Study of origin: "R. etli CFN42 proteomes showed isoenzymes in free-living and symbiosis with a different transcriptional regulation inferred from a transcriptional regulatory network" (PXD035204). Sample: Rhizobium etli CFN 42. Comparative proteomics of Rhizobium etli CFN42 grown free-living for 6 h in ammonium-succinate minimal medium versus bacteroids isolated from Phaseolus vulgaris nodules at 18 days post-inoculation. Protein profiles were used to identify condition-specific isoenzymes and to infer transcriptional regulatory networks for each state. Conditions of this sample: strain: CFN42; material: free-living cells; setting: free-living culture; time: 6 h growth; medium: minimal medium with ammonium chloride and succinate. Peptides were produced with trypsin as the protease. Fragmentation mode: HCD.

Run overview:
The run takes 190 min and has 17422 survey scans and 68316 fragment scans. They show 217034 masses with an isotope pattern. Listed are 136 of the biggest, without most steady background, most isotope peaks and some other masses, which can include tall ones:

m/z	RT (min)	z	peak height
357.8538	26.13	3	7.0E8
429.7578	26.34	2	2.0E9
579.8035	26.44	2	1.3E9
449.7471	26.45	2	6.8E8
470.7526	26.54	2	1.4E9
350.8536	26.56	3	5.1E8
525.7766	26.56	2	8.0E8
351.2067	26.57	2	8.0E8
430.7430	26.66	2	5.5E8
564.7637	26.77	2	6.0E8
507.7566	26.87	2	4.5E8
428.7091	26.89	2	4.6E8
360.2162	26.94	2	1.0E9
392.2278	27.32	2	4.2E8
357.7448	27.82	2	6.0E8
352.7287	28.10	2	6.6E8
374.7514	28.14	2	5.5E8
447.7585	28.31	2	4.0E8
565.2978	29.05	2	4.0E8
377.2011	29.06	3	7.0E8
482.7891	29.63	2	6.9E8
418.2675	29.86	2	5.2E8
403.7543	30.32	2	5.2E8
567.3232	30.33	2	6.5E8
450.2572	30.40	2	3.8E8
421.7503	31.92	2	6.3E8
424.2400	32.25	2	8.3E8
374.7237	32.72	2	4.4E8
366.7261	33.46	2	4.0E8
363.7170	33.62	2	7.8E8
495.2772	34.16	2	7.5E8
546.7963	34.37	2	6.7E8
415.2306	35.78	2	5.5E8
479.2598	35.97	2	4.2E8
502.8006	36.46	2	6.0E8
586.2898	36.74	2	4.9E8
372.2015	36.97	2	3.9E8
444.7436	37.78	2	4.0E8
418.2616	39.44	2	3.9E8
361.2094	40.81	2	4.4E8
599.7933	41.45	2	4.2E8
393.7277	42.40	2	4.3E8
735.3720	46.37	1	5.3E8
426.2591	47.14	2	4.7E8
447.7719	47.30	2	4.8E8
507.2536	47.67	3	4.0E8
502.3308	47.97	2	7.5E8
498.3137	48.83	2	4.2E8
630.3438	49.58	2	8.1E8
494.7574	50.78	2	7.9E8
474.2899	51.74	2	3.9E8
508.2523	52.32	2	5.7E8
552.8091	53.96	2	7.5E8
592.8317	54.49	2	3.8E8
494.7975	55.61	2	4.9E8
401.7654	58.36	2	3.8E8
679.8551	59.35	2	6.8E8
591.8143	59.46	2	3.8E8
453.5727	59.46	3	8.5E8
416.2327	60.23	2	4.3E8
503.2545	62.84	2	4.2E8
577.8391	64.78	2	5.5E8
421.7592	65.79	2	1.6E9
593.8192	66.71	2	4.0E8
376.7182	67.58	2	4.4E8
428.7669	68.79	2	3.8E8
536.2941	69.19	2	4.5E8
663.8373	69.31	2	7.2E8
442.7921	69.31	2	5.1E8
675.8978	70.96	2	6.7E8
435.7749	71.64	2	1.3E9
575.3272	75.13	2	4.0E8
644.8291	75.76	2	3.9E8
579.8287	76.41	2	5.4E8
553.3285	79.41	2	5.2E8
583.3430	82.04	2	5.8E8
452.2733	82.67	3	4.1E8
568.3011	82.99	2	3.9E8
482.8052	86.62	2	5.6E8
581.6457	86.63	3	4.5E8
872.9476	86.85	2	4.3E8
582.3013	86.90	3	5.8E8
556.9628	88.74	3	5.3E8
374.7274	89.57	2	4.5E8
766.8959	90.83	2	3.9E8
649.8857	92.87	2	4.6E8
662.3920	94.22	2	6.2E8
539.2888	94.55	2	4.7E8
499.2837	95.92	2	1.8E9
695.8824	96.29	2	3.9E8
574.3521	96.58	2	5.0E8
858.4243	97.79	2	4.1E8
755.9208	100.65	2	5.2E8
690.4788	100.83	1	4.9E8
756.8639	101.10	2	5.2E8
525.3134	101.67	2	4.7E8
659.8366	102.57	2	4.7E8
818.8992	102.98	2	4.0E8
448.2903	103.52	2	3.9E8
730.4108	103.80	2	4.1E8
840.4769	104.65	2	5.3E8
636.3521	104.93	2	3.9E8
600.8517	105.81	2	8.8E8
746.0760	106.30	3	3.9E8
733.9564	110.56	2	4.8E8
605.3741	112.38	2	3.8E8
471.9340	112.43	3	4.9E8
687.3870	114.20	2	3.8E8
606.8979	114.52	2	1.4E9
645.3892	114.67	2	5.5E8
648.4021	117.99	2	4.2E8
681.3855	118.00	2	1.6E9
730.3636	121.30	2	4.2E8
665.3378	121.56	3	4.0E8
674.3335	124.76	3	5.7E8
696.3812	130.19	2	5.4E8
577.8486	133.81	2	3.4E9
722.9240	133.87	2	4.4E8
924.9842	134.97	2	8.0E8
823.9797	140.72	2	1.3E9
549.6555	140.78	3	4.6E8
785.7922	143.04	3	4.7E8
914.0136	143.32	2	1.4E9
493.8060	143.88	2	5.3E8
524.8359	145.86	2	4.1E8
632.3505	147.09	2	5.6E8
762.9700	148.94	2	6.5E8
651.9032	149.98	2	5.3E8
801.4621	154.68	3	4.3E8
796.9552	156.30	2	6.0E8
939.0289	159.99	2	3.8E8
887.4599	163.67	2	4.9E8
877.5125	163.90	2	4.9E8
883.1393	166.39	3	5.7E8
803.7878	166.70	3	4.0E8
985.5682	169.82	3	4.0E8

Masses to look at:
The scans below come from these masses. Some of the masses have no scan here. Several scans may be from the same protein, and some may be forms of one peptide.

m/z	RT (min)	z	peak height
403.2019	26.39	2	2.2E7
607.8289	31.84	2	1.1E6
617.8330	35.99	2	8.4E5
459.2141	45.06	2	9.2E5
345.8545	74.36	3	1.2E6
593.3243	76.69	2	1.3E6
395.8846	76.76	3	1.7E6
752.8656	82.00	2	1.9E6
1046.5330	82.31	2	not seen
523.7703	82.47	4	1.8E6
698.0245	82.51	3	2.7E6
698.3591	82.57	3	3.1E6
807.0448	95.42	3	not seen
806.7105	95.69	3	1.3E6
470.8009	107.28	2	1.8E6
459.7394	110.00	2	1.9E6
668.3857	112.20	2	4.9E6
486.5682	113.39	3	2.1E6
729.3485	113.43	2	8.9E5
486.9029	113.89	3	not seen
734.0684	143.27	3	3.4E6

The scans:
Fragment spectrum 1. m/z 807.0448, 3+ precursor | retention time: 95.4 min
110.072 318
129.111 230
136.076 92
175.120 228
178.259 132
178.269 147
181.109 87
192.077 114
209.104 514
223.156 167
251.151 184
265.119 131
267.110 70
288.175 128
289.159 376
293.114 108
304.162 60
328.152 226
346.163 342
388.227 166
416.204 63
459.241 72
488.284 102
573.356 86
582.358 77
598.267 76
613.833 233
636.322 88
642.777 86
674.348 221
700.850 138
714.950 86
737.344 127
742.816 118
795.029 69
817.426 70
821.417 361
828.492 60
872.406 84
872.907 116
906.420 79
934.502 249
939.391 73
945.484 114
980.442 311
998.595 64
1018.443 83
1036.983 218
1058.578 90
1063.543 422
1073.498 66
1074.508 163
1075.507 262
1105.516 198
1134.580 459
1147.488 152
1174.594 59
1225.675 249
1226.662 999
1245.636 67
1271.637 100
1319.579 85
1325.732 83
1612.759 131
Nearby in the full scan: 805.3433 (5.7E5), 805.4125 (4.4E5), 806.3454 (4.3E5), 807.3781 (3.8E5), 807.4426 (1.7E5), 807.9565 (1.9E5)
Proposed peptide: AHHISEMPDEHAELFGEAIER isolated at M+1, 99%
Protein: Antitoxin (NXC12_PB00074, A0AAN1EM79)
Explained peaks:
110.072 318 imm H
129.111 230 none
136.076 92 none
175.120 228 y_1
178.259 132 none
178.269 147 none
181.109 87 a_2
192.077 114 none
209.104 514 b_2
223.156 167 internal-HI-CO
251.151 184 internal-HI
265.119 131 none
267.110 70 internal-EH
288.175 128 none
289.159 376 none
293.114 108 none
304.162 60 y_2
328.152 226 b_3-H2O
346.163 342 b_3
388.227 166 none
416.204 63 none
459.241 72 none
488.284 102 y_4
573.356 86 none
582.358 77 none
598.267 76 none
613.833 233 none
636.322 88 y_11(2+)
642.777 86 b_11(2+)
674.348 221 y_6
700.850 138 y_12(2+)
714.950 86 none
737.344 127 y_19(3+)
742.816 118 b_13(2+)
795.029 69 none
817.426 70 none
821.417 361 y_7
828.492 60 none
872.406 84 y_15(2+)
872.907 116 y_15(2+) M+1
906.420 79 none
934.502 249 y_8
939.391 73 none
945.484 114 none
980.442 311 y_17(2+)
998.595 64 none
1018.443 83 b_9
1036.983 218 y_18(2+)
1058.578 90 none
1063.543 422 y_9
1073.498 66 none
1074.508 163 none
1075.507 262 none
1105.516 198 y_19(2+)
1134.580 459 y_10
1147.488 152 b_10
1174.594 59 none
1225.675 249 none
1226.662 999 none
1245.636 67 none
1271.637 100 y_11
1319.579 85 none
1325.732 83 none
1612.759 131 y_14

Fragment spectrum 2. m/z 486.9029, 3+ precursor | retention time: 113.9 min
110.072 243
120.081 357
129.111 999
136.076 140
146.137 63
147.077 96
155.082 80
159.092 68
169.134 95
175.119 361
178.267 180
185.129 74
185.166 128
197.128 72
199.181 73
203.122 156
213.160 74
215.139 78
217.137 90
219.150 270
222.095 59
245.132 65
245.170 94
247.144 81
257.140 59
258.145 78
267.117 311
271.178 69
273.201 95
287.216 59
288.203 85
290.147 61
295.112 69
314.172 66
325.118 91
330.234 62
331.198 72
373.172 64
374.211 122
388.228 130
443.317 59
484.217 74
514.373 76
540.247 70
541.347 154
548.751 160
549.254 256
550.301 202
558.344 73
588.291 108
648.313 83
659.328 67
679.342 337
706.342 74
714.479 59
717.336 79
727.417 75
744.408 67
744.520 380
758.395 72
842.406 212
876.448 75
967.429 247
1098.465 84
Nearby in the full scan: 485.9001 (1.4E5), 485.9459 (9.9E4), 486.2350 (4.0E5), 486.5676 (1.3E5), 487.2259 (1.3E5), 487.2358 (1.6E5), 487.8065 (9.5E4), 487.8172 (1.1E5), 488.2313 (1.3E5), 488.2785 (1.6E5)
Proposed peptide: FVLMSYEHFER isolated at M+1, 85%
Protein: Antitoxin (NXC12_PB00074, A0AAN1EM79)
Explained peaks:
110.072 243 imm H
120.081 357 imm F
129.111 999 none
136.076 140 imm Y
146.137 63 none
147.077 96 none
155.082 80 none
159.092 68 none
169.134 95 none
175.119 361 y_1
178.267 180 none
185.129 74 none
185.166 128 none
197.128 72 none
199.181 73 none
203.122 156 none
213.160 74 none
215.139 78 none
217.137 90 none
219.150 270 a_2
222.095 59 none
245.132 65 none
245.170 94 none
247.144 81 b_2
257.140 59 none
258.145 78 none
267.117 311 none
271.178 69 none
273.201 95 none
287.216 59 none
288.203 85 none
290.147 61 none
295.112 69 none
314.172 66 none
325.118 91 none
330.234 62 none
331.198 72 none
373.172 64 none
374.211 122 none
388.228 130 none
443.317 59 none
484.217 74 y_7(2+)
514.373 76 none
540.247 70 none
541.347 154 none
548.751 160 none
549.254 256 none
550.301 202 none
558.344 73 none
588.291 108 y_4
648.313 83 none
659.328 67 none
679.342 337 none
706.342 74 none
714.479 59 none
717.336 79 y_5
727.417 75 none
744.408 67 none
744.520 380 none
758.395 72 none
842.406 212 none
876.448 75 none
967.429 247 y_7
1098.465 84 y_8

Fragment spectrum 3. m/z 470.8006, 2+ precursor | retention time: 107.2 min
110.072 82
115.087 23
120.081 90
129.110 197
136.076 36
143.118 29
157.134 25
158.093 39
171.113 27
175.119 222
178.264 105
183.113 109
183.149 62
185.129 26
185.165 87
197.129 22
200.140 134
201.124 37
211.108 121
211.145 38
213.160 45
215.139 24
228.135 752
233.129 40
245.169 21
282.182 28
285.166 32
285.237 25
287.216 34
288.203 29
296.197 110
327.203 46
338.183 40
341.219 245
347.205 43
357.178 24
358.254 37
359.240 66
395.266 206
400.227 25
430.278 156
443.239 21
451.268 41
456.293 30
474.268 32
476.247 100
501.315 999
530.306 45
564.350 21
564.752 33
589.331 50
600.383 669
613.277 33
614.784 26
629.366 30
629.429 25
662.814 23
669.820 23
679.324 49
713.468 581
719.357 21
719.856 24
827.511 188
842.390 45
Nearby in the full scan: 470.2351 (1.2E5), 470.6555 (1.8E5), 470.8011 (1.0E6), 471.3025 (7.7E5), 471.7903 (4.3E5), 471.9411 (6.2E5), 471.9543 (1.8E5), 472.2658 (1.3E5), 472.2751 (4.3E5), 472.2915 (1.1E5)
Proposed peptide: LNLVAAAIR, 99%
Protein: Large ribosomal subunit protein uL22 (rplV, Q2K9L1)
Explained peaks:
110.072 82 none
115.087 23 none
120.081 90 none
129.110 197 none
136.076 36 none
143.118 29 internal-VA-CO
157.134 25 internal-AI-CO
158.093 39 y_1-NH3
171.113 27 internal-VA
175.119 222 y_1
178.264 105 none
183.113 109 none
183.149 62 none
185.129 26 internal-AI
185.165 87 internal-LV-CO
197.129 22 none
200.140 134 a_2
201.124 37 none
211.108 121 b_2-NH3
211.145 38 none
213.160 45 internal-LV
215.139 24 none
228.135 752 b_2
233.129 40 none
245.169 21 none
282.182 28 none
285.166 32 none
285.237 25 none
287.216 34 none
288.203 29 y_2
296.197 110 none
327.203 46 internal-NLV
338.183 40 none
341.219 245 b_3
347.205 43 none
357.178 24 none
358.254 37 none
359.240 66 y_3
395.266 206 none
400.227 25 none
430.278 156 y_4
443.239 21 none
451.268 41 none
456.293 30 none
474.268 32 none
476.247 100 none
501.315 999 y_5
530.306 45 none
564.350 21 b_6-H2O
564.752 33 none
589.331 50 none
600.383 669 y_6
613.277 33 none
614.784 26 none
629.366 30 none
629.429 25 none
662.814 23 none
669.820 23 none
679.324 49 none
713.468 581 y_7
719.357 21 none
719.856 24 none
827.511 188 y_8
842.390 45 none

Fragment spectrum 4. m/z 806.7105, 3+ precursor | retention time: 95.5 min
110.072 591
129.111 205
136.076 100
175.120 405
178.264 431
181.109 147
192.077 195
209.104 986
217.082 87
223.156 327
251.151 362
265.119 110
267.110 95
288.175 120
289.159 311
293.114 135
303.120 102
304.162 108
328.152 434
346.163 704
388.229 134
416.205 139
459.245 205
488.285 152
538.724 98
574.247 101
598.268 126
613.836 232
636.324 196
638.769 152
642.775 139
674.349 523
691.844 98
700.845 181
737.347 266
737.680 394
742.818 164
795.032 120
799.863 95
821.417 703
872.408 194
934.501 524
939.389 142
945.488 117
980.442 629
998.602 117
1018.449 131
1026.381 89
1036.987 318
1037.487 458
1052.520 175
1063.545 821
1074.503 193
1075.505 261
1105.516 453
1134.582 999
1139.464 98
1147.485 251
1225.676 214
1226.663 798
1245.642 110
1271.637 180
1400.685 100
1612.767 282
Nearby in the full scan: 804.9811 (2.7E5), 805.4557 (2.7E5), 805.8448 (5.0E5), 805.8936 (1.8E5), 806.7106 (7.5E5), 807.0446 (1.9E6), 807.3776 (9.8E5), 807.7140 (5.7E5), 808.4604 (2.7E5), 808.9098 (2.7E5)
Proposed peptide: AHHISEMPDEHAELFGEAIER, 99%
Protein: Antitoxin (NXC12_PB00074, A0AAN1EM79)
Explained peaks:
110.072 591 imm H
129.111 205 none
136.076 100 none
175.120 405 y_1
178.264 431 none
181.109 147 a_2
192.077 195 none
209.104 986 b_2
217.082 87 internal-SE
223.156 327 internal-HI-CO
251.151 362 internal-HI
265.119 110 none
267.110 95 internal-EH
288.175 120 none
289.159 311 none
293.114 135 none
303.120 102 none
304.162 108 y_2
328.152 434 b_3-H2O
346.163 704 b_3
388.229 134 none
416.205 139 none
459.245 205 b_4
488.285 152 y_4
538.724 98 none
574.247 101 b_10(2+)
598.268 126 none
613.836 232 none
636.324 196 y_11(2+)
638.769 152 none
642.775 139 b_11(2+)
674.349 523 y_6
691.844 98 y_12-H2O(2+)
700.845 181 y_12(2+)
737.347 266 y_19(3+)
737.680 394 y_19(3+) M+1
742.818 164 b_13(2+)
795.032 120 none
799.863 95 none
821.417 703 y_7
872.408 194 y_15(2+)
934.501 524 y_8
939.389 142 none
945.488 117 none
980.442 629 y_17(2+)
998.602 117 none
1018.449 131 b_9
1026.381 89 none
1036.987 318 y_18(2+)
1037.487 458 y_18(2+) M+1
1052.520 175 none
1063.545 821 y_9
1074.503 193 none
1075.505 261 none
1105.516 453 y_19(2+)
1134.582 999 y_10
1139.464 98 none
1147.485 251 b_10
1225.676 214 none
1226.663 798 none
1245.642 110 none
1271.637 180 y_11
1400.685 100 y_12
1612.767 282 y_14

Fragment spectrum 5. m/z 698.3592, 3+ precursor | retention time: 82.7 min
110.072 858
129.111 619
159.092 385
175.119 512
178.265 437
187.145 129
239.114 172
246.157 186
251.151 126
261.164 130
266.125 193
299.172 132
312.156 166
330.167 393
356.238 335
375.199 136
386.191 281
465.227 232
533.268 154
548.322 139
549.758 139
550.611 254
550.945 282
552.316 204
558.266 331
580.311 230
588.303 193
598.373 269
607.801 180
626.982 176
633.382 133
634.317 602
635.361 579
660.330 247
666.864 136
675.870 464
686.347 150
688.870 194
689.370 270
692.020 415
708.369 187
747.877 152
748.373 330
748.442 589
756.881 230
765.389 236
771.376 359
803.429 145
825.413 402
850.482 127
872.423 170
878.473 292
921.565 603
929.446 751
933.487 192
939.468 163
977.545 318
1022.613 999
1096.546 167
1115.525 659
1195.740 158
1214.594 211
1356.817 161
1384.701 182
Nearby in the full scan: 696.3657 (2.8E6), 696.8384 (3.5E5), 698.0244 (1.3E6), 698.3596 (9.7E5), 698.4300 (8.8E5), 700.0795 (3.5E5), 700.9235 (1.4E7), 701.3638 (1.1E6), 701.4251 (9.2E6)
Proposed peptide: ITDLHQGIVWGTHTEQTR isolated at M+1, 99%
Protein: Sulfolipid (UDP-sulfoquinovose) biosynthesis protein (sqdB, Q2K4L2)
Explained peaks:
110.072 858 imm H
129.111 619 none
159.092 385 imm W
175.119 512 y_1
178.265 437 none
187.145 129 a_2
239.114 172 internal-TH
246.157 186 none
251.151 126 internal-LH
261.164 130 none
266.125 193 internal-HQ
299.172 132 internal-QGI
312.156 166 b_3-H2O
330.167 393 b_3
356.238 335 none
375.199 136 none
386.191 281 y_6(2+)
465.227 232 y_8(2+)
533.268 154 y_4
548.322 139 none
549.758 139 y_9-NH3(2+)
550.611 254 none
550.945 282 none
552.316 204 a_5
558.266 331 y_9(2+)
580.311 230 b_5
588.303 193 y_15(3+)
598.373 269 none
607.801 180 y_10(2+)
626.982 176 none
633.382 133 none
634.317 602 y_5
635.361 579 none
660.330 247 y_17(3+)
666.864 136 none
675.870 464 none
686.347 150 none
688.870 194 none
689.370 270 none
692.020 415 prec-H2O(3+)
708.369 187 b_6
747.877 152 y_13-H2O(2+)
748.373 330 y_13-H2O(2+) M+1
748.442 589 none
756.881 230 y_13(2+)
765.389 236 b_7
771.376 359 y_6
803.429 145 none
825.413 402 y_14(2+)
850.482 127 a_8
872.423 170 y_7
878.473 292 b_8
921.565 603 none
929.446 751 y_8
933.487 192 none
939.468 163 y_16(2+)
977.545 318 b_9
1022.613 999 none
1096.546 167 none
1115.525 659 y_9
1195.740 158 none
1214.594 211 y_10
1356.817 161 none
1384.701 182 y_12

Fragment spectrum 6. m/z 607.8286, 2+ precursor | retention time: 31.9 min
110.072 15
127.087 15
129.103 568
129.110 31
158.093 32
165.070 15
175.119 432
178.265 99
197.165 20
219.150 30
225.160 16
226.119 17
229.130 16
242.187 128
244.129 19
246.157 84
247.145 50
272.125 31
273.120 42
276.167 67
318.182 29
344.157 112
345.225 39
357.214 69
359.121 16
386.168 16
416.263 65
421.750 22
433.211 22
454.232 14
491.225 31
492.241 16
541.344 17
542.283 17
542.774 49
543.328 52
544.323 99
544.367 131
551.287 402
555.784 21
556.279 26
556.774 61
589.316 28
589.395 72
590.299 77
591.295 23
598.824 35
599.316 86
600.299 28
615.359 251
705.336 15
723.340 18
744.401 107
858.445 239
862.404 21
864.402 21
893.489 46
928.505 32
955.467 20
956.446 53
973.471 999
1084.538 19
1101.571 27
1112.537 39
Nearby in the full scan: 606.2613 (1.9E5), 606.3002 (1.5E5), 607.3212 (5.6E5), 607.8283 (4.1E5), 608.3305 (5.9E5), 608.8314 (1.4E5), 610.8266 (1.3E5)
Proposed peptide: LKDNEAQAVAR, 99%
Protein: Large ribosomal subunit protein uL22 (rplV, Q2K9L1)
Explained peaks:
110.072 15 none
127.087 15 none
129.103 568 none
129.110 31 none
158.093 32 y_1-NH3
165.070 15 none
175.119 432 y_1
178.265 99 none
197.165 20 none
219.150 30 none
225.160 16 b_2-NH3
226.119 17 none
229.130 16 y_2-NH3
242.187 128 b_2
244.129 19 internal-KD
246.157 84 y_2
247.145 50 none
272.125 31 none
273.120 42 none
276.167 67 none
318.182 29 none
344.157 112 none
345.225 39 y_3
357.214 69 b_3
359.121 16 internal-DNE
386.168 16 none
416.263 65 y_4
421.750 22 none
433.211 22 none
454.232 14 b_4-NH3
491.225 31 none
492.241 16 none
541.344 17 none
542.283 17 y_10-H2O(2+)
542.774 49 y_10-NH3(2+)
543.328 52 none
544.323 99 y_5
544.367 131 none
551.287 402 y_10(2+)
555.784 21 none
556.279 26 none
556.774 61 none
589.316 28 none
589.395 72 none
590.299 77 none
591.295 23 none
598.824 35 prec-H2O(2+)
599.316 86 prec-NH3(2+)
600.299 28 b_5
615.359 251 y_6
705.336 15 none
723.340 18 none
744.401 107 y_7
858.445 239 y_8
862.404 21 none
864.402 21 none
893.489 46 none
928.505 32 none
955.467 20 y_9-H2O
956.446 53 y_9-NH3
973.471 999 y_9
1084.538 19 y_10-NH3
1101.571 27 y_10
1112.537 39 none

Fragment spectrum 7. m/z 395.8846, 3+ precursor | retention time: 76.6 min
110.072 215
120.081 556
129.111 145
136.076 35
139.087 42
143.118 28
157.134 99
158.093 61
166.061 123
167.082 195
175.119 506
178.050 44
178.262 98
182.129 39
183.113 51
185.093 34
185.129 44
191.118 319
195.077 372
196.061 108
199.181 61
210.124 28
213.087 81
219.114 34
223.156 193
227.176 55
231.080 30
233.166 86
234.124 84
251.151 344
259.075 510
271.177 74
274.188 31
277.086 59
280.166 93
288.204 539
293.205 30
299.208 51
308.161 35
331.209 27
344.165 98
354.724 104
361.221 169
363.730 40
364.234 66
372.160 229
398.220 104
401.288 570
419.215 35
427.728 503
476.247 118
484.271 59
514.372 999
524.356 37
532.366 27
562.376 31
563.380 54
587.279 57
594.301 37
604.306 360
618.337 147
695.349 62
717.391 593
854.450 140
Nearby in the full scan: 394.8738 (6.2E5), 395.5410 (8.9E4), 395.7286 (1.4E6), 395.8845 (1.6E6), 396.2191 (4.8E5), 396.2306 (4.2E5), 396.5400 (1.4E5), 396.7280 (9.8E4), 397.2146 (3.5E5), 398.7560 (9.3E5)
Proposed peptide: AFIHIQDSVR, 99%
Protein: Sulfolipid (UDP-sulfoquinovose) biosynthesis protein (sqdB, Q2K4L2)
Explained peaks:
110.072 215 imm H
120.081 556 imm F
129.111 145 none
136.076 35 none
139.087 42 none
143.118 28 none
157.134 99 none
158.093 61 y_1-NH3
166.061 123 none
167.082 195 none
175.119 506 y_1
178.050 44 none
178.262 98 none
182.129 39 none
183.113 51 none
185.093 34 none
185.129 44 none
191.118 319 a_2
195.077 372 none
196.061 108 none
199.181 61 none
210.124 28 none
213.087 81 none
219.114 34 b_2
223.156 193 none
227.176 55 none
231.080 30 none
233.166 86 none
234.124 84 none
251.151 344 none
259.075 510 none
271.177 74 none
274.188 31 y_2
277.086 59 none
280.166 93 none
288.204 539 none
293.205 30 none
299.208 51 none
308.161 35 none
331.209 27 none
344.165 98 none
354.724 104 none
361.221 169 y_3
363.730 40 none
364.234 66 internal-IHI
372.160 229 none
398.220 104 internal-FIH
401.288 570 none
419.215 35 y_7-NH3(2+)
427.728 503 y_7(2+)
476.247 118 y_4
484.271 59 y_8(2+)
514.372 999 none
524.356 37 none
532.366 27 none
562.376 31 none
563.380 54 none
587.279 57 y_5-NH3
594.301 37 none
604.306 360 y_5
618.337 147 none
695.349 62 none
717.391 593 y_6
854.450 140 y_7

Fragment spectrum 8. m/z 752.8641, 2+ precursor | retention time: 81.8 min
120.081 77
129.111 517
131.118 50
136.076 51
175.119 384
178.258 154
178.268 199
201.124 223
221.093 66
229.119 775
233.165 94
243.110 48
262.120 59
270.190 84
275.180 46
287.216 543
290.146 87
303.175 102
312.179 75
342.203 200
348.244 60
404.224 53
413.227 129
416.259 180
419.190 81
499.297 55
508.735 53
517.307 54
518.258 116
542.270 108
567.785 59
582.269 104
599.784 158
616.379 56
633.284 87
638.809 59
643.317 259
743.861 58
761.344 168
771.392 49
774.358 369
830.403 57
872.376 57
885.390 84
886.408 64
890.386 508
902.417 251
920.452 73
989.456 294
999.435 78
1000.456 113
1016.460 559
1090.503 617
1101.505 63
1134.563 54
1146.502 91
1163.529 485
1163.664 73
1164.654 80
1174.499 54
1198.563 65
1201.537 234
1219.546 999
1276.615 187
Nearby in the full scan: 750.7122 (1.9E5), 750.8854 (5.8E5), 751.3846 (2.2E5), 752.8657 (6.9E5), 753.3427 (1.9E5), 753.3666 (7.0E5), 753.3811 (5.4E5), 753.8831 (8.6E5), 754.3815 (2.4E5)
Proposed peptide: VEIFNQMTETHR, 99%
Protein: Sulfolipid (UDP-sulfoquinovose) biosynthesis protein (sqdB, Q2K4L2)
Explained peaks:
120.081 77 imm F
129.111 517 none
131.118 50 none
136.076 51 none
175.119 384 y_1
178.258 154 none
178.268 199 none
201.124 223 a_2
221.093 66 none
229.119 775 b_2
233.165 94 none
243.110 48 internal-NQ
262.120 59 internal-FN
270.190 84 none
275.180 46 none
287.216 543 none
290.146 87 none
303.175 102 none
312.179 75 y_2
342.203 200 b_3
348.244 60 none
404.224 53 none
413.227 129 y_3
416.259 180 none
419.190 81 none
499.297 55 none
508.735 53 y_8(2+)
517.307 54 none
518.258 116 none
542.270 108 y_4
567.785 59 none
582.269 104 y_9(2+)
599.784 158 none
616.379 56 none
633.284 87 none
638.809 59 y_10(2+)
643.317 259 y_5
743.861 58 prec-H2O(2+)
761.344 168 none
771.392 49 none
774.358 369 y_6
830.403 57 none
872.376 57 none
885.390 84 y_7-NH3
886.408 64 none
890.386 508 none
902.417 251 y_7
920.452 73 none
989.456 294 none
999.435 78 y_8-NH3
1000.456 113 none
1016.460 559 y_8
1090.503 617 none
1101.505 63 none
1134.563 54 none
1146.502 91 y_9-NH3
1163.529 485 y_9
1163.664 73 none
1164.654 80 none
1174.499 54 none
1198.563 65 none
1201.537 234 none
1219.546 999 none
1276.615 187 y_10

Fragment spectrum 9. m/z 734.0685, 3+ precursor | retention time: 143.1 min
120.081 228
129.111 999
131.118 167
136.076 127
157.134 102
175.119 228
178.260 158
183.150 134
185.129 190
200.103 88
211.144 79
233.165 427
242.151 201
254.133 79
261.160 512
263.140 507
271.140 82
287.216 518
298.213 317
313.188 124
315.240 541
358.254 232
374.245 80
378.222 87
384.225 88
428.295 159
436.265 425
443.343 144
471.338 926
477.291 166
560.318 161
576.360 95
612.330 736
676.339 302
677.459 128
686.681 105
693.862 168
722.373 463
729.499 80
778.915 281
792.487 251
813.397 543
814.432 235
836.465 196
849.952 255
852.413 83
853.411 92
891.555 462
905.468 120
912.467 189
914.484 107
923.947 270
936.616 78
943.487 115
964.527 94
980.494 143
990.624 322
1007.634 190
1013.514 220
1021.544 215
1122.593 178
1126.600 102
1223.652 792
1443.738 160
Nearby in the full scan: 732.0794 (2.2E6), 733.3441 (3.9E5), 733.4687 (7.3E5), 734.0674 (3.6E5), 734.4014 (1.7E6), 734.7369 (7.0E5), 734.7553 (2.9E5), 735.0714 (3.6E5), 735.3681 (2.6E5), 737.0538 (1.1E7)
Proposed peptide: FLIQAAIGYPLTVHGTGGQTR, 99%
Protein: Sulfolipid (UDP-sulfoquinovose) biosynthesis protein (sqdB, Q2K4L2)
Explained peaks:
120.081 228 imm F
129.111 999 none
131.118 167 none
136.076 127 imm Y
157.134 102 none
175.119 228 y_1
178.260 158 none
183.150 134 none
185.129 190 none
200.103 88 none
211.144 79 none
233.165 427 a_2
242.151 201 internal-AIG
254.133 79 none
261.160 512 b_2
263.140 507 none
271.140 82 internal-QAA
287.216 518 none
298.213 317 none
313.188 124 internal-IQA
315.240 541 none
358.254 232 none
374.245 80 b_3
378.222 87 none
384.225 88 internal-IQAA
428.295 159 none
436.265 425 none
443.343 144 none
471.338 926 none
477.291 166 none
560.318 161 none
576.360 95 none
612.330 736 y_12(2+)
676.339 302 y_7
677.459 128 none
686.681 105 none
693.862 168 y_13(2+)
722.373 463 y_14(2+)
729.499 80 none
778.915 281 y_15(2+)
792.487 251 none
813.397 543 y_8
814.432 235 y_16(2+)
836.465 196 none
849.952 255 y_17(2+)
852.413 83 none
853.411 92 none
891.555 462 none
905.468 120 y_18-NH3(2+)
912.467 189 y_9
914.484 107 none
923.947 270 none
936.616 78 none
943.487 115 none
964.527 94 none
980.494 143 none
990.624 322 none
1007.634 190 none
1013.514 220 y_10
1021.544 215 none
1122.593 178 none
1126.600 102 y_11
1223.652 792 y_12
1443.738 160 y_14

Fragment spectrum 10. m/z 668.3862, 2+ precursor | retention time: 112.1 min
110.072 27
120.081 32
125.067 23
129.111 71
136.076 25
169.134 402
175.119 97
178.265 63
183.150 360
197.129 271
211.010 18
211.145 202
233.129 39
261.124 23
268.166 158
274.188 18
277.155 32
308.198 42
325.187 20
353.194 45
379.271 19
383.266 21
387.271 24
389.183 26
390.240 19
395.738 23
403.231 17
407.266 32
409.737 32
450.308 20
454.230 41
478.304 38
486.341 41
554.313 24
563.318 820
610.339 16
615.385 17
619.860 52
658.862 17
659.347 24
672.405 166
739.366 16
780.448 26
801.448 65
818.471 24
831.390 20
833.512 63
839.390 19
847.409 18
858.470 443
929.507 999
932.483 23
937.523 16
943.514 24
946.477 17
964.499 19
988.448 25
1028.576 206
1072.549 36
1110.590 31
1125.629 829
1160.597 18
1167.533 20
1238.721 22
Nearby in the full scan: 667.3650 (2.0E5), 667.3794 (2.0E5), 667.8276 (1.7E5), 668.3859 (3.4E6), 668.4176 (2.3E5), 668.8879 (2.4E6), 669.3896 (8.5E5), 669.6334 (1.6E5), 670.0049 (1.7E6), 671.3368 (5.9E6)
Proposed peptide: PLPVAGEGEVLVR, 99%
Protein: Probable quinone oxidoreductase protein (RHE_CH01141, Q2KB38)
Explained peaks:
110.072 27 none
120.081 32 none
125.067 23 none
129.111 71 none
136.076 25 none
169.134 402 internal-PV-CO
175.119 97 y_1
178.265 63 none
183.150 360 a_2
197.129 271 internal-PV
211.010 18 none
211.145 202 b_2
233.129 39 none
261.124 23 none
268.166 158 internal-PVA
274.188 18 y_2
277.155 32 none
308.198 42 b_3
325.187 20 internal-PVAG
353.194 45 none
379.271 19 a_4
383.266 21 none
387.271 24 y_3
389.183 26 none
390.240 19 none
395.738 23 none
403.231 17 none
407.266 32 b_4
409.737 32 none
450.308 20 a_5
454.230 41 internal-PVAGE
478.304 38 b_5
486.341 41 y_4
554.313 24 y_11-H2O(2+)
563.318 820 y_11(2+)
610.339 16 none
615.385 17 y_5
619.860 52 y_12(2+)
658.862 17 none
659.347 24 none
672.405 166 y_6
739.366 16 none
780.448 26 none
801.448 65 y_7
818.471 24 none
831.390 20 none
833.512 63 none
839.390 19 none
847.409 18 none
858.470 443 y_8
929.507 999 y_9
932.483 23 none
937.523 16 none
943.514 24 none
946.477 17 none
964.499 19 none
988.448 25 none
1028.576 206 y_10
1072.549 36 none
1110.590 31 none
1125.629 829 y_11
1160.597 18 none
1167.533 20 none
1238.721 22 y_12

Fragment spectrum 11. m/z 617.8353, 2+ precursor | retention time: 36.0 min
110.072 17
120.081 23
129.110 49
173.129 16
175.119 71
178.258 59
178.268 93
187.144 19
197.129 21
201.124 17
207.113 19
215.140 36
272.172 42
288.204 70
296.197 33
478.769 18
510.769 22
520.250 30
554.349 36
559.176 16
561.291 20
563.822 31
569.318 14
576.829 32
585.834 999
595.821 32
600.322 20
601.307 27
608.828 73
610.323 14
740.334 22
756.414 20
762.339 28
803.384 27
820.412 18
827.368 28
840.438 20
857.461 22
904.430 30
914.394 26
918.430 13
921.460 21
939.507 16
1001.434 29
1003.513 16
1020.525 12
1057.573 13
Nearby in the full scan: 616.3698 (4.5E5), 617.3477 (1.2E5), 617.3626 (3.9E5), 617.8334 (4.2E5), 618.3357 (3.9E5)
Proposed peptide: LTVTGSTM[+15.9949]RPR, 99%
Protein: Probable quinone oxidoreductase protein (RHE_CH01141, Q2KB38)
Explained peaks:
110.072 17 none
120.081 23 none
129.110 49 none
173.129 16 none
175.119 71 y_1
178.258 59 none
178.268 93 none
187.144 19 a_2
197.129 21 b_2-H2O
201.124 17 none
207.113 19 none
215.140 36 b_2
272.172 42 y_2
288.204 70 none
296.197 33 b_3-H2O
478.769 18 y_9-CH4SO(2+)
510.769 22 y_9(2+)
520.250 30 none
554.349 36 none
559.176 16 none
561.291 20 y_10(2+)
563.822 31 none
569.318 14 none
576.829 32 none
585.834 999 prec-CH4SO(2+)
595.821 32 none
600.322 20 none
601.307 27 none
608.828 73 prec-H2O(2+)
610.323 14 none
740.334 22 none
756.414 20 y_7-CH4SO
762.339 28 none
803.384 27 y_7-NH3
820.412 18 y_7
827.368 28 none
840.438 20 none
857.461 22 y_8-CH4SO
904.430 30 y_8-NH3
914.394 26 none
918.430 13 none
921.460 21 y_8
939.507 16 none
1001.434 29 none
1003.513 16 none
1020.525 12 y_9
1057.573 13 y_10-CH4SO

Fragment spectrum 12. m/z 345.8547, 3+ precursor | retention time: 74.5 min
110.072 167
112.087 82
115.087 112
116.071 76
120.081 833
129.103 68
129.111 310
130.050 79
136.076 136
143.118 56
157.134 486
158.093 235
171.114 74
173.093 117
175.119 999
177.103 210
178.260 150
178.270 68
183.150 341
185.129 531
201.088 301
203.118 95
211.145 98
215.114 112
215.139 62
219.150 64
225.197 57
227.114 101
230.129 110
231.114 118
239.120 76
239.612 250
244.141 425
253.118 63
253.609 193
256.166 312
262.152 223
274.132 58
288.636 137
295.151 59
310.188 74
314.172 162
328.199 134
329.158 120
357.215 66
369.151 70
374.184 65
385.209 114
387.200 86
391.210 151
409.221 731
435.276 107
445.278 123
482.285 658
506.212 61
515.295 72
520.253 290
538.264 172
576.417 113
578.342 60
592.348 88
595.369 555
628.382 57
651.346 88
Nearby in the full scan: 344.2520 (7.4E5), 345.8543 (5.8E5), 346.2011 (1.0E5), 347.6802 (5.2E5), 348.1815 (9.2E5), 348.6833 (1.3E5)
Proposed peptide: ALAELEFSR, 99%
Protein: Large ribosomal subunit protein uL22 (rplV, Q2K9L1)
Explained peaks:
110.072 167 none
112.087 82 imm R-NH3
115.087 112 none
116.071 76 none
120.081 833 imm F
129.103 68 none
129.111 310 none
130.050 79 none
136.076 136 none
143.118 56 none
157.134 486 a_2
158.093 235 y_1-NH3
171.114 74 none
173.093 117 internal-AE-CO
175.119 999 y_1
177.103 210 none
178.260 150 none
178.270 68 none
183.150 341 none
185.129 531 b_2
201.088 301 internal-AE
203.118 95 none
211.145 98 none
215.114 112 none
215.139 62 none
219.150 64 none
225.197 57 none
227.114 101 none
230.129 110 none
231.114 118 none
239.120 76 none
239.612 250 none
244.141 425 y_2-H2O
253.118 63 none
253.609 193 none
256.166 312 b_3
262.152 223 y_2
274.132 58 none
288.636 137 none
295.151 59 none
310.188 74 none
314.172 162 internal-LAE
328.199 134 none
329.158 120 none
357.215 66 a_4
369.151 70 none
374.184 65 none
385.209 114 b_4
387.200 86 none
391.210 151 y_3-H2O
409.221 731 y_3
435.276 107 none
445.278 123 none
482.285 658 none
506.212 61 none
515.295 72 none
520.253 290 y_4-H2O
538.264 172 y_4
576.417 113 none
578.342 60 none
592.348 88 none
595.369 555 none
628.382 57 none
651.346 88 y_5

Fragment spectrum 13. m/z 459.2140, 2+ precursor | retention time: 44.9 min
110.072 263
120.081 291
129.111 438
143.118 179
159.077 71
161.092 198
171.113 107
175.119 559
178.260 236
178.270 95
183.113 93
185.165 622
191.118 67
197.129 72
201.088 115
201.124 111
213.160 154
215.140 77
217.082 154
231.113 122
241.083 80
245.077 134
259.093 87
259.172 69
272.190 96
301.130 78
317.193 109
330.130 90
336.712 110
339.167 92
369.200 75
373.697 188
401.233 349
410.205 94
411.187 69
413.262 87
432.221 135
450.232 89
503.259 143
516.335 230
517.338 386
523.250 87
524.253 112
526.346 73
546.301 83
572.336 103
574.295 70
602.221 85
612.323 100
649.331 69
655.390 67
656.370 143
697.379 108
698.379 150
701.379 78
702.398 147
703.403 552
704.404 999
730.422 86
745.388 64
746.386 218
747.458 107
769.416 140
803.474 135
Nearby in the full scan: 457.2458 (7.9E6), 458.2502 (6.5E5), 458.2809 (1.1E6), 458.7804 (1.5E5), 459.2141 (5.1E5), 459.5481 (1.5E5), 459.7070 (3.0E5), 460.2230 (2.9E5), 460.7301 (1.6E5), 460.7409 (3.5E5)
Proposed peptide: EVQAAEEAA, 60%
Protein: Large ribosomal subunit protein uL22 (rplV, Q2K9L1), if the peptide is right
Explained peaks:
110.072 263 none
120.081 291 none
129.111 438 none
143.118 179 none
159.077 71 none
161.092 198 y_2
171.113 107 none
175.119 559 none
178.260 236 none
178.270 95 none
183.113 93 none
185.165 622 none
191.118 67 none
197.129 72 none
201.088 115 none
201.124 111 a_2
213.160 154 none
215.140 77 none
217.082 154 none
231.113 122 none
241.083 80 none
245.077 134 none
259.093 87 none
259.172 69 none
272.190 96 none
301.130 78 none
317.193 109 none
330.130 90 none
336.712 110 none
339.167 92 b_3-H2O
369.200 75 none
373.697 188 none
401.233 349 none
410.205 94 b_4-H2O
411.187 69 b_4-NH3
413.262 87 none
432.221 135 none
450.232 89 none
503.259 143 none
516.335 230 none
517.338 386 none
523.250 87 none
524.253 112 none
526.346 73 none
546.301 83 none
572.336 103 none
574.295 70 none
602.221 85 none
612.323 100 none
649.331 69 none
655.390 67 none
656.370 143 none
697.379 108 none
698.379 150 none
701.379 78 none
702.398 147 none
703.403 552 none
704.404 999 none
730.422 86 none
745.388 64 none
746.386 218 none
747.458 107 none
769.416 140 none
803.474 135 none

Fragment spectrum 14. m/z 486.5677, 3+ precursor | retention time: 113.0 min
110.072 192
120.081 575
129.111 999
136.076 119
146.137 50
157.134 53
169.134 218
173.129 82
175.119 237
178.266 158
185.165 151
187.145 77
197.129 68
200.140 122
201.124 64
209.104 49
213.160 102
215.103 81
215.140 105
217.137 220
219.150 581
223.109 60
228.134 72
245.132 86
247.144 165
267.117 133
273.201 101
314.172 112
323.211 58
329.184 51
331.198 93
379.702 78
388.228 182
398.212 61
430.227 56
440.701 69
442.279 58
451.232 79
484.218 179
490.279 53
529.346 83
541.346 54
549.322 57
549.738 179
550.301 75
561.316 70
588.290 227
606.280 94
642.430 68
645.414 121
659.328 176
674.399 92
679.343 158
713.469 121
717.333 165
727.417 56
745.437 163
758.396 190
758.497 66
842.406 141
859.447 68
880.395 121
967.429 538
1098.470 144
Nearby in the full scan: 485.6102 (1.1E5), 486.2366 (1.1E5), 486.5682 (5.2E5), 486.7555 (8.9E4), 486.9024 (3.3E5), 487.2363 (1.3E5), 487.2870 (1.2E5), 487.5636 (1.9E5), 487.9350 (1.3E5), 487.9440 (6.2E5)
Proposed peptide: FVLMSYEHFER, 99%
Protein: Antitoxin (NXC12_PB00074, A0AAN1EM79)
Explained peaks:
110.072 192 imm H
120.081 575 imm F
129.111 999 none
136.076 119 imm Y
146.137 50 none
157.134 53 none
169.134 218 none
173.129 82 none
175.119 237 y_1
178.266 158 none
185.165 151 none
187.145 77 none
197.129 68 none
200.140 122 none
201.124 64 none
209.104 49 none
213.160 102 none
215.103 81 none
215.140 105 none
217.137 220 none
219.150 581 a_2
223.109 60 none
228.134 72 none
245.132 86 none
247.144 165 b_2
267.117 133 none
273.201 101 none
314.172 112 none
323.211 58 none
329.184 51 none
331.198 93 none
379.702 78 none
388.228 182 none
398.212 61 none
430.227 56 none
440.701 69 y_6(2+)
442.279 58 none
451.232 79 y_3
484.218 179 y_7(2+)
490.279 53 none
529.346 83 none
541.346 54 none
549.322 57 none
549.738 179 y_8(2+)
550.301 75 none
561.316 70 none
588.290 227 y_4
606.280 94 y_9(2+)
642.430 68 none
645.414 121 none
659.328 176 none
674.399 92 none
679.343 158 none
713.469 121 none
717.333 165 y_5
727.417 56 none
745.437 163 none
758.396 190 none
758.497 66 none
842.406 141 none
859.447 68 none
880.395 121 y_6
967.429 538 y_7
1098.470 144 y_8

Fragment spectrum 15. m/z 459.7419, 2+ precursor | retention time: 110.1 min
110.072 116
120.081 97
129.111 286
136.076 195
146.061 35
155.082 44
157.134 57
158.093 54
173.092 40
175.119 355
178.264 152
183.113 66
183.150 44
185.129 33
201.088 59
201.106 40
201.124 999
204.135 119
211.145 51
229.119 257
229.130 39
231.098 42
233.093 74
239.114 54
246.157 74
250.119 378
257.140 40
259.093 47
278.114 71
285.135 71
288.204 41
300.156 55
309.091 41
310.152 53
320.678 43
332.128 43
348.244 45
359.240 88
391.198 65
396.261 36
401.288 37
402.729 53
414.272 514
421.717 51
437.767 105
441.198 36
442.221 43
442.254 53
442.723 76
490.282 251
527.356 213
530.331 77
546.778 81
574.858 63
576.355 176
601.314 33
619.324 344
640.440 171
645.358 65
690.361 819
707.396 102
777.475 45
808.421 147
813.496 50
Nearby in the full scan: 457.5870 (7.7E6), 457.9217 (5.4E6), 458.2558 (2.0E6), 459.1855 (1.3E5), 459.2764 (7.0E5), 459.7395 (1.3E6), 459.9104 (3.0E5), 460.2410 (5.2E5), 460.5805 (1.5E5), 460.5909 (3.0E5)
Proposed peptide: DLAEMIAR, 99%
Protein: Sulfolipid (UDP-sulfoquinovose) biosynthesis protein (sqdB, Q2K4L2)
Explained peaks:
110.072 116 none
120.081 97 none
129.111 286 none
136.076 195 none
146.061 35 none
155.082 44 none
157.134 57 none
158.093 54 y_1-NH3
173.092 40 internal-AE-CO
175.119 355 y_1
178.264 152 none
183.113 66 none
183.150 44 none
185.129 33 none
201.088 59 internal-AE
201.106 40 none
201.124 999 a_2
204.135 119 none
211.145 51 none
229.119 257 b_2
229.130 39 y_2-NH3
231.098 42 none
233.093 74 none
239.114 54 none
246.157 74 y_2
250.119 378 none
257.140 40 none
259.093 47 none
278.114 71 none
285.135 71 none
288.204 41 none
300.156 55 b_3
309.091 41 none
310.152 53 none
320.678 43 none
332.128 43 internal-AEM
348.244 45 none
359.240 88 y_3
391.198 65 none
396.261 36 none
401.288 37 none
402.729 53 none
414.272 514 none
421.717 51 none
437.767 105 none
441.198 36 none
442.221 43 none
442.254 53 none
442.723 76 none
490.282 251 y_4
527.356 213 none
530.331 77 none
546.778 81 none
574.858 63 none
576.355 176 none
601.314 33 y_5-H2O
619.324 344 y_5
640.440 171 none
645.358 65 none
690.361 819 y_6
707.396 102 none
777.475 45 none
808.421 147 none
813.496 50 none
Probable second peptide in the scan: IATHFYDELIR, 3+, precursor 459.91. Ions: b_2 185.13, y_2 288.20, y_3 401.29, y_4 530.33, y_5 645.36, y_6 808.42

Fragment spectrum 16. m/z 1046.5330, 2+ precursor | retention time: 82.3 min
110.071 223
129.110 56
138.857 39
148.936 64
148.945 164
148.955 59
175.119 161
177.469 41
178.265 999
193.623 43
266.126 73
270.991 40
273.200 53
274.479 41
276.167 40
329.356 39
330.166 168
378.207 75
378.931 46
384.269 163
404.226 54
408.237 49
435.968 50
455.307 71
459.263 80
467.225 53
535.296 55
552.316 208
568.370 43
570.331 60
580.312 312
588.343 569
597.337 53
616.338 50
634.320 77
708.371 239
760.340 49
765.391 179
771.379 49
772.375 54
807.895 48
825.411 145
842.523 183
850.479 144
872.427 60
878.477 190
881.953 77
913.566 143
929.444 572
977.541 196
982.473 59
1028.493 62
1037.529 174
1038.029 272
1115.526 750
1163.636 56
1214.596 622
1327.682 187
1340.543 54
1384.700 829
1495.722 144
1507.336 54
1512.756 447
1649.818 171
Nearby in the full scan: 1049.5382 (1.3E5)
Proposed peptide: ITDLHQGIVWGTHTEQTR, 99%
Protein: Sulfolipid (UDP-sulfoquinovose) biosynthesis protein (sqdB, Q2K4L2)
Explained peaks:
110.071 223 imm H
129.110 56 none
138.857 39 none
148.936 64 none
148.945 164 none
148.955 59 none
175.119 161 y_1
177.469 41 none
178.265 999 none
193.623 43 none
266.126 73 internal-HQ
270.991 40 none
273.200 53 none
274.479 41 none
276.167 40 y_2
329.356 39 none
330.166 168 b_3
378.207 75 none
378.931 46 none
384.269 163 none
404.226 54 y_3
408.237 49 none
435.968 50 none
455.307 71 none
459.263 80 none
467.225 53 internal-TDLH
535.296 55 none
552.316 208 a_5
568.370 43 none
570.331 60 none
580.312 312 b_5
588.343 569 none
597.337 53 none
616.338 50 none
634.320 77 y_5
708.371 239 b_6
760.340 49 none
765.391 179 b_7
771.379 49 y_6
772.375 54 none
807.895 48 none
825.411 145 y_14(2+)
842.523 183 none
850.479 144 a_8
872.427 60 y_7
878.477 190 b_8
881.953 77 y_15(2+)
913.566 143 none
929.444 572 y_8
977.541 196 b_9
982.473 59 none
1028.493 62 none
1037.529 174 prec-H2O(2+)
1038.029 272 prec-NH3(2+)
1115.526 750 y_9
1163.636 56 b_10
1214.596 622 y_10
1327.682 187 y_11
1340.543 54 none
1384.700 829 y_12
1495.722 144 y_13-NH3
1507.336 54 none
1512.756 447 y_13
1649.818 171 y_14

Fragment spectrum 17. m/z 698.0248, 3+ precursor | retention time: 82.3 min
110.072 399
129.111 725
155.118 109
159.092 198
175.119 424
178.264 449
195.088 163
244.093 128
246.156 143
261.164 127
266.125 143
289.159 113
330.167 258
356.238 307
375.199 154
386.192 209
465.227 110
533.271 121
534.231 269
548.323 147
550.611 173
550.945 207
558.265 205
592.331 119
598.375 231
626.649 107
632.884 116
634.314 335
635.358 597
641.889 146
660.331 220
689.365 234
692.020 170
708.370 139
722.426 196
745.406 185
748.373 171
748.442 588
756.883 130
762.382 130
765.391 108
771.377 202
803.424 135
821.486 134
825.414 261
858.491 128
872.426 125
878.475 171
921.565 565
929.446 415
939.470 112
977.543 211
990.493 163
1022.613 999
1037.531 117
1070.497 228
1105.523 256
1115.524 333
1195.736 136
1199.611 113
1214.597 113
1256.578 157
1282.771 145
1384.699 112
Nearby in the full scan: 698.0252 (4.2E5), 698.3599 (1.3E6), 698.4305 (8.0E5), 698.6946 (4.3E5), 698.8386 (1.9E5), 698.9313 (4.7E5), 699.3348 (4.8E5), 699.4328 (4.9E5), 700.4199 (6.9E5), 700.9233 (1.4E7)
Same neutral mass as scan 16, in a different charge state and at about the same time. The peaks in common include scan 16's y_5, y_6, y_7, y_8, y_9, y_10, y_12 and y_14(2+).
Proposed peptide: ITDLHQGIVWGTHTEQTR, 99%
Protein: Sulfolipid (UDP-sulfoquinovose) biosynthesis protein (sqdB, Q2K4L2)
Explained peaks:
110.072 399 imm H
129.111 725 none
155.118 109 none
159.092 198 imm W
175.119 424 y_1
178.264 449 none
195.088 163 none
244.093 128 none
246.156 143 none
261.164 127 none
266.125 143 none
289.159 113 none
330.167 258 b_3
356.238 307 none
375.199 154 none
386.192 209 y_6(2+)
465.227 110 y_8(2+)
533.271 121 y_4
534.231 269 none
548.323 147 none
550.611 173 none
550.945 207 none
558.265 205 y_9(2+)
592.331 119 none
598.375 231 none
626.649 107 y_16(3+)
632.884 116 none
634.314 335 y_5
635.358 597 none
641.889 146 none
660.331 220 y_17(3+)
689.365 234 none
692.020 170 prec-H2O(3+)
708.370 139 b_6
722.426 196 none
745.406 185 none
748.373 171 none
748.442 588 none
756.883 130 y_13(2+)
762.382 130 none
765.391 108 b_7
771.377 202 y_6
803.424 135 none
821.486 134 none
825.414 261 y_14(2+)
858.491 128 none
872.426 125 y_7
878.475 171 b_8
921.565 565 none
929.446 415 y_8
939.470 112 y_16(2+)
977.543 211 b_9
990.493 163 none
1022.613 999 none
1037.531 117 none
1070.497 228 none
1105.523 256 none
1115.524 333 y_9
1195.736 136 none
1199.611 113 none
1214.597 113 y_10
1256.578 157 none
1282.771 145 none
1384.699 112 y_12

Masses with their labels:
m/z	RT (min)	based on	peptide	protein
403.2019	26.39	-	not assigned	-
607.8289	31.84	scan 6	LKDNEAQAVAR	rplV
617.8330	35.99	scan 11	LTVTGSTM[+15.9949]RPR	Probable quinone oxidoreductase protein (Q2KB38)
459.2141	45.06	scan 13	EVQAAEEAA (uncertain)	rplV, if the peptide is right
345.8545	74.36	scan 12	ALAELEFSR	rplV
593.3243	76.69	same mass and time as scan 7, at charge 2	AFIHIQDSVR	sqdB
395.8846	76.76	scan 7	AFIHIQDSVR	sqdB
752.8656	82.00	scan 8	VEIFNQMTETHR	sqdB
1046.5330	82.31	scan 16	ITDLHQGIVWGTHTEQTR	sqdB
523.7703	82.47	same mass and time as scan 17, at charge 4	ITDLHQGIVWGTHTEQTR	sqdB
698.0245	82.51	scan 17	ITDLHQGIVWGTHTEQTR	sqdB
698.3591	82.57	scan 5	ITDLHQGIVWGTHTEQTR isolated at M+1	sqdB
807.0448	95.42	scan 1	AHHISEMPDEHAELFGEAIER isolated at M+1	Antitoxin (A0AAN1EM79)
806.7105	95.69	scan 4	AHHISEMPDEHAELFGEAIER	Antitoxin (A0AAN1EM79)
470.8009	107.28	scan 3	LNLVAAAIR	rplV
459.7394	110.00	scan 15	DLAEMIAR	sqdB
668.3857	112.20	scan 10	PLPVAGEGEVLVR	Probable quinone oxidoreductase protein (Q2KB38)
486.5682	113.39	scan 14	FVLMSYEHFER	Antitoxin (A0AAN1EM79)
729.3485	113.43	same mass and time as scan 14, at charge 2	FVLMSYEHFER	Antitoxin (A0AAN1EM79)
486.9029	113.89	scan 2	FVLMSYEHFER isolated at M+1	Antitoxin (A0AAN1EM79)
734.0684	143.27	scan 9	FLIQAAIGYPLTVHGTGGQTR	sqdB

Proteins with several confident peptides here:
- Scans 1, 2, 4 and 14: 2 peptides of Antitoxin (NXC12_PB00074, A0AAN1EM79). These scans cover residues 35-45 and 55-75 of its 86 residues.
- Scans 3, 6 and 12: 3 peptides of Large ribosomal subunit protein uL22 (rplV, Q2K9L1). These scans cover residues 10-20, 29-37 and 44-52 of its 129 residues. Scan 13 may belong here too.
- Scans 5, 7, 8, 9, 15, 16 and 17: 5 peptides of Sulfolipid (UDP-sulfoquinovose) biosynthesis protein (sqdB, Q2K4L2). These scans cover residues 211-228, 250-280, 296-307 and 310-317 of its 406 residues.
- Scans 10 and 11: 2 peptides of Probable quinone oxidoreductase protein (RHE_CH01141, Q2KB38). These scans cover residues 27-39 and 263-273 of its 331 residues.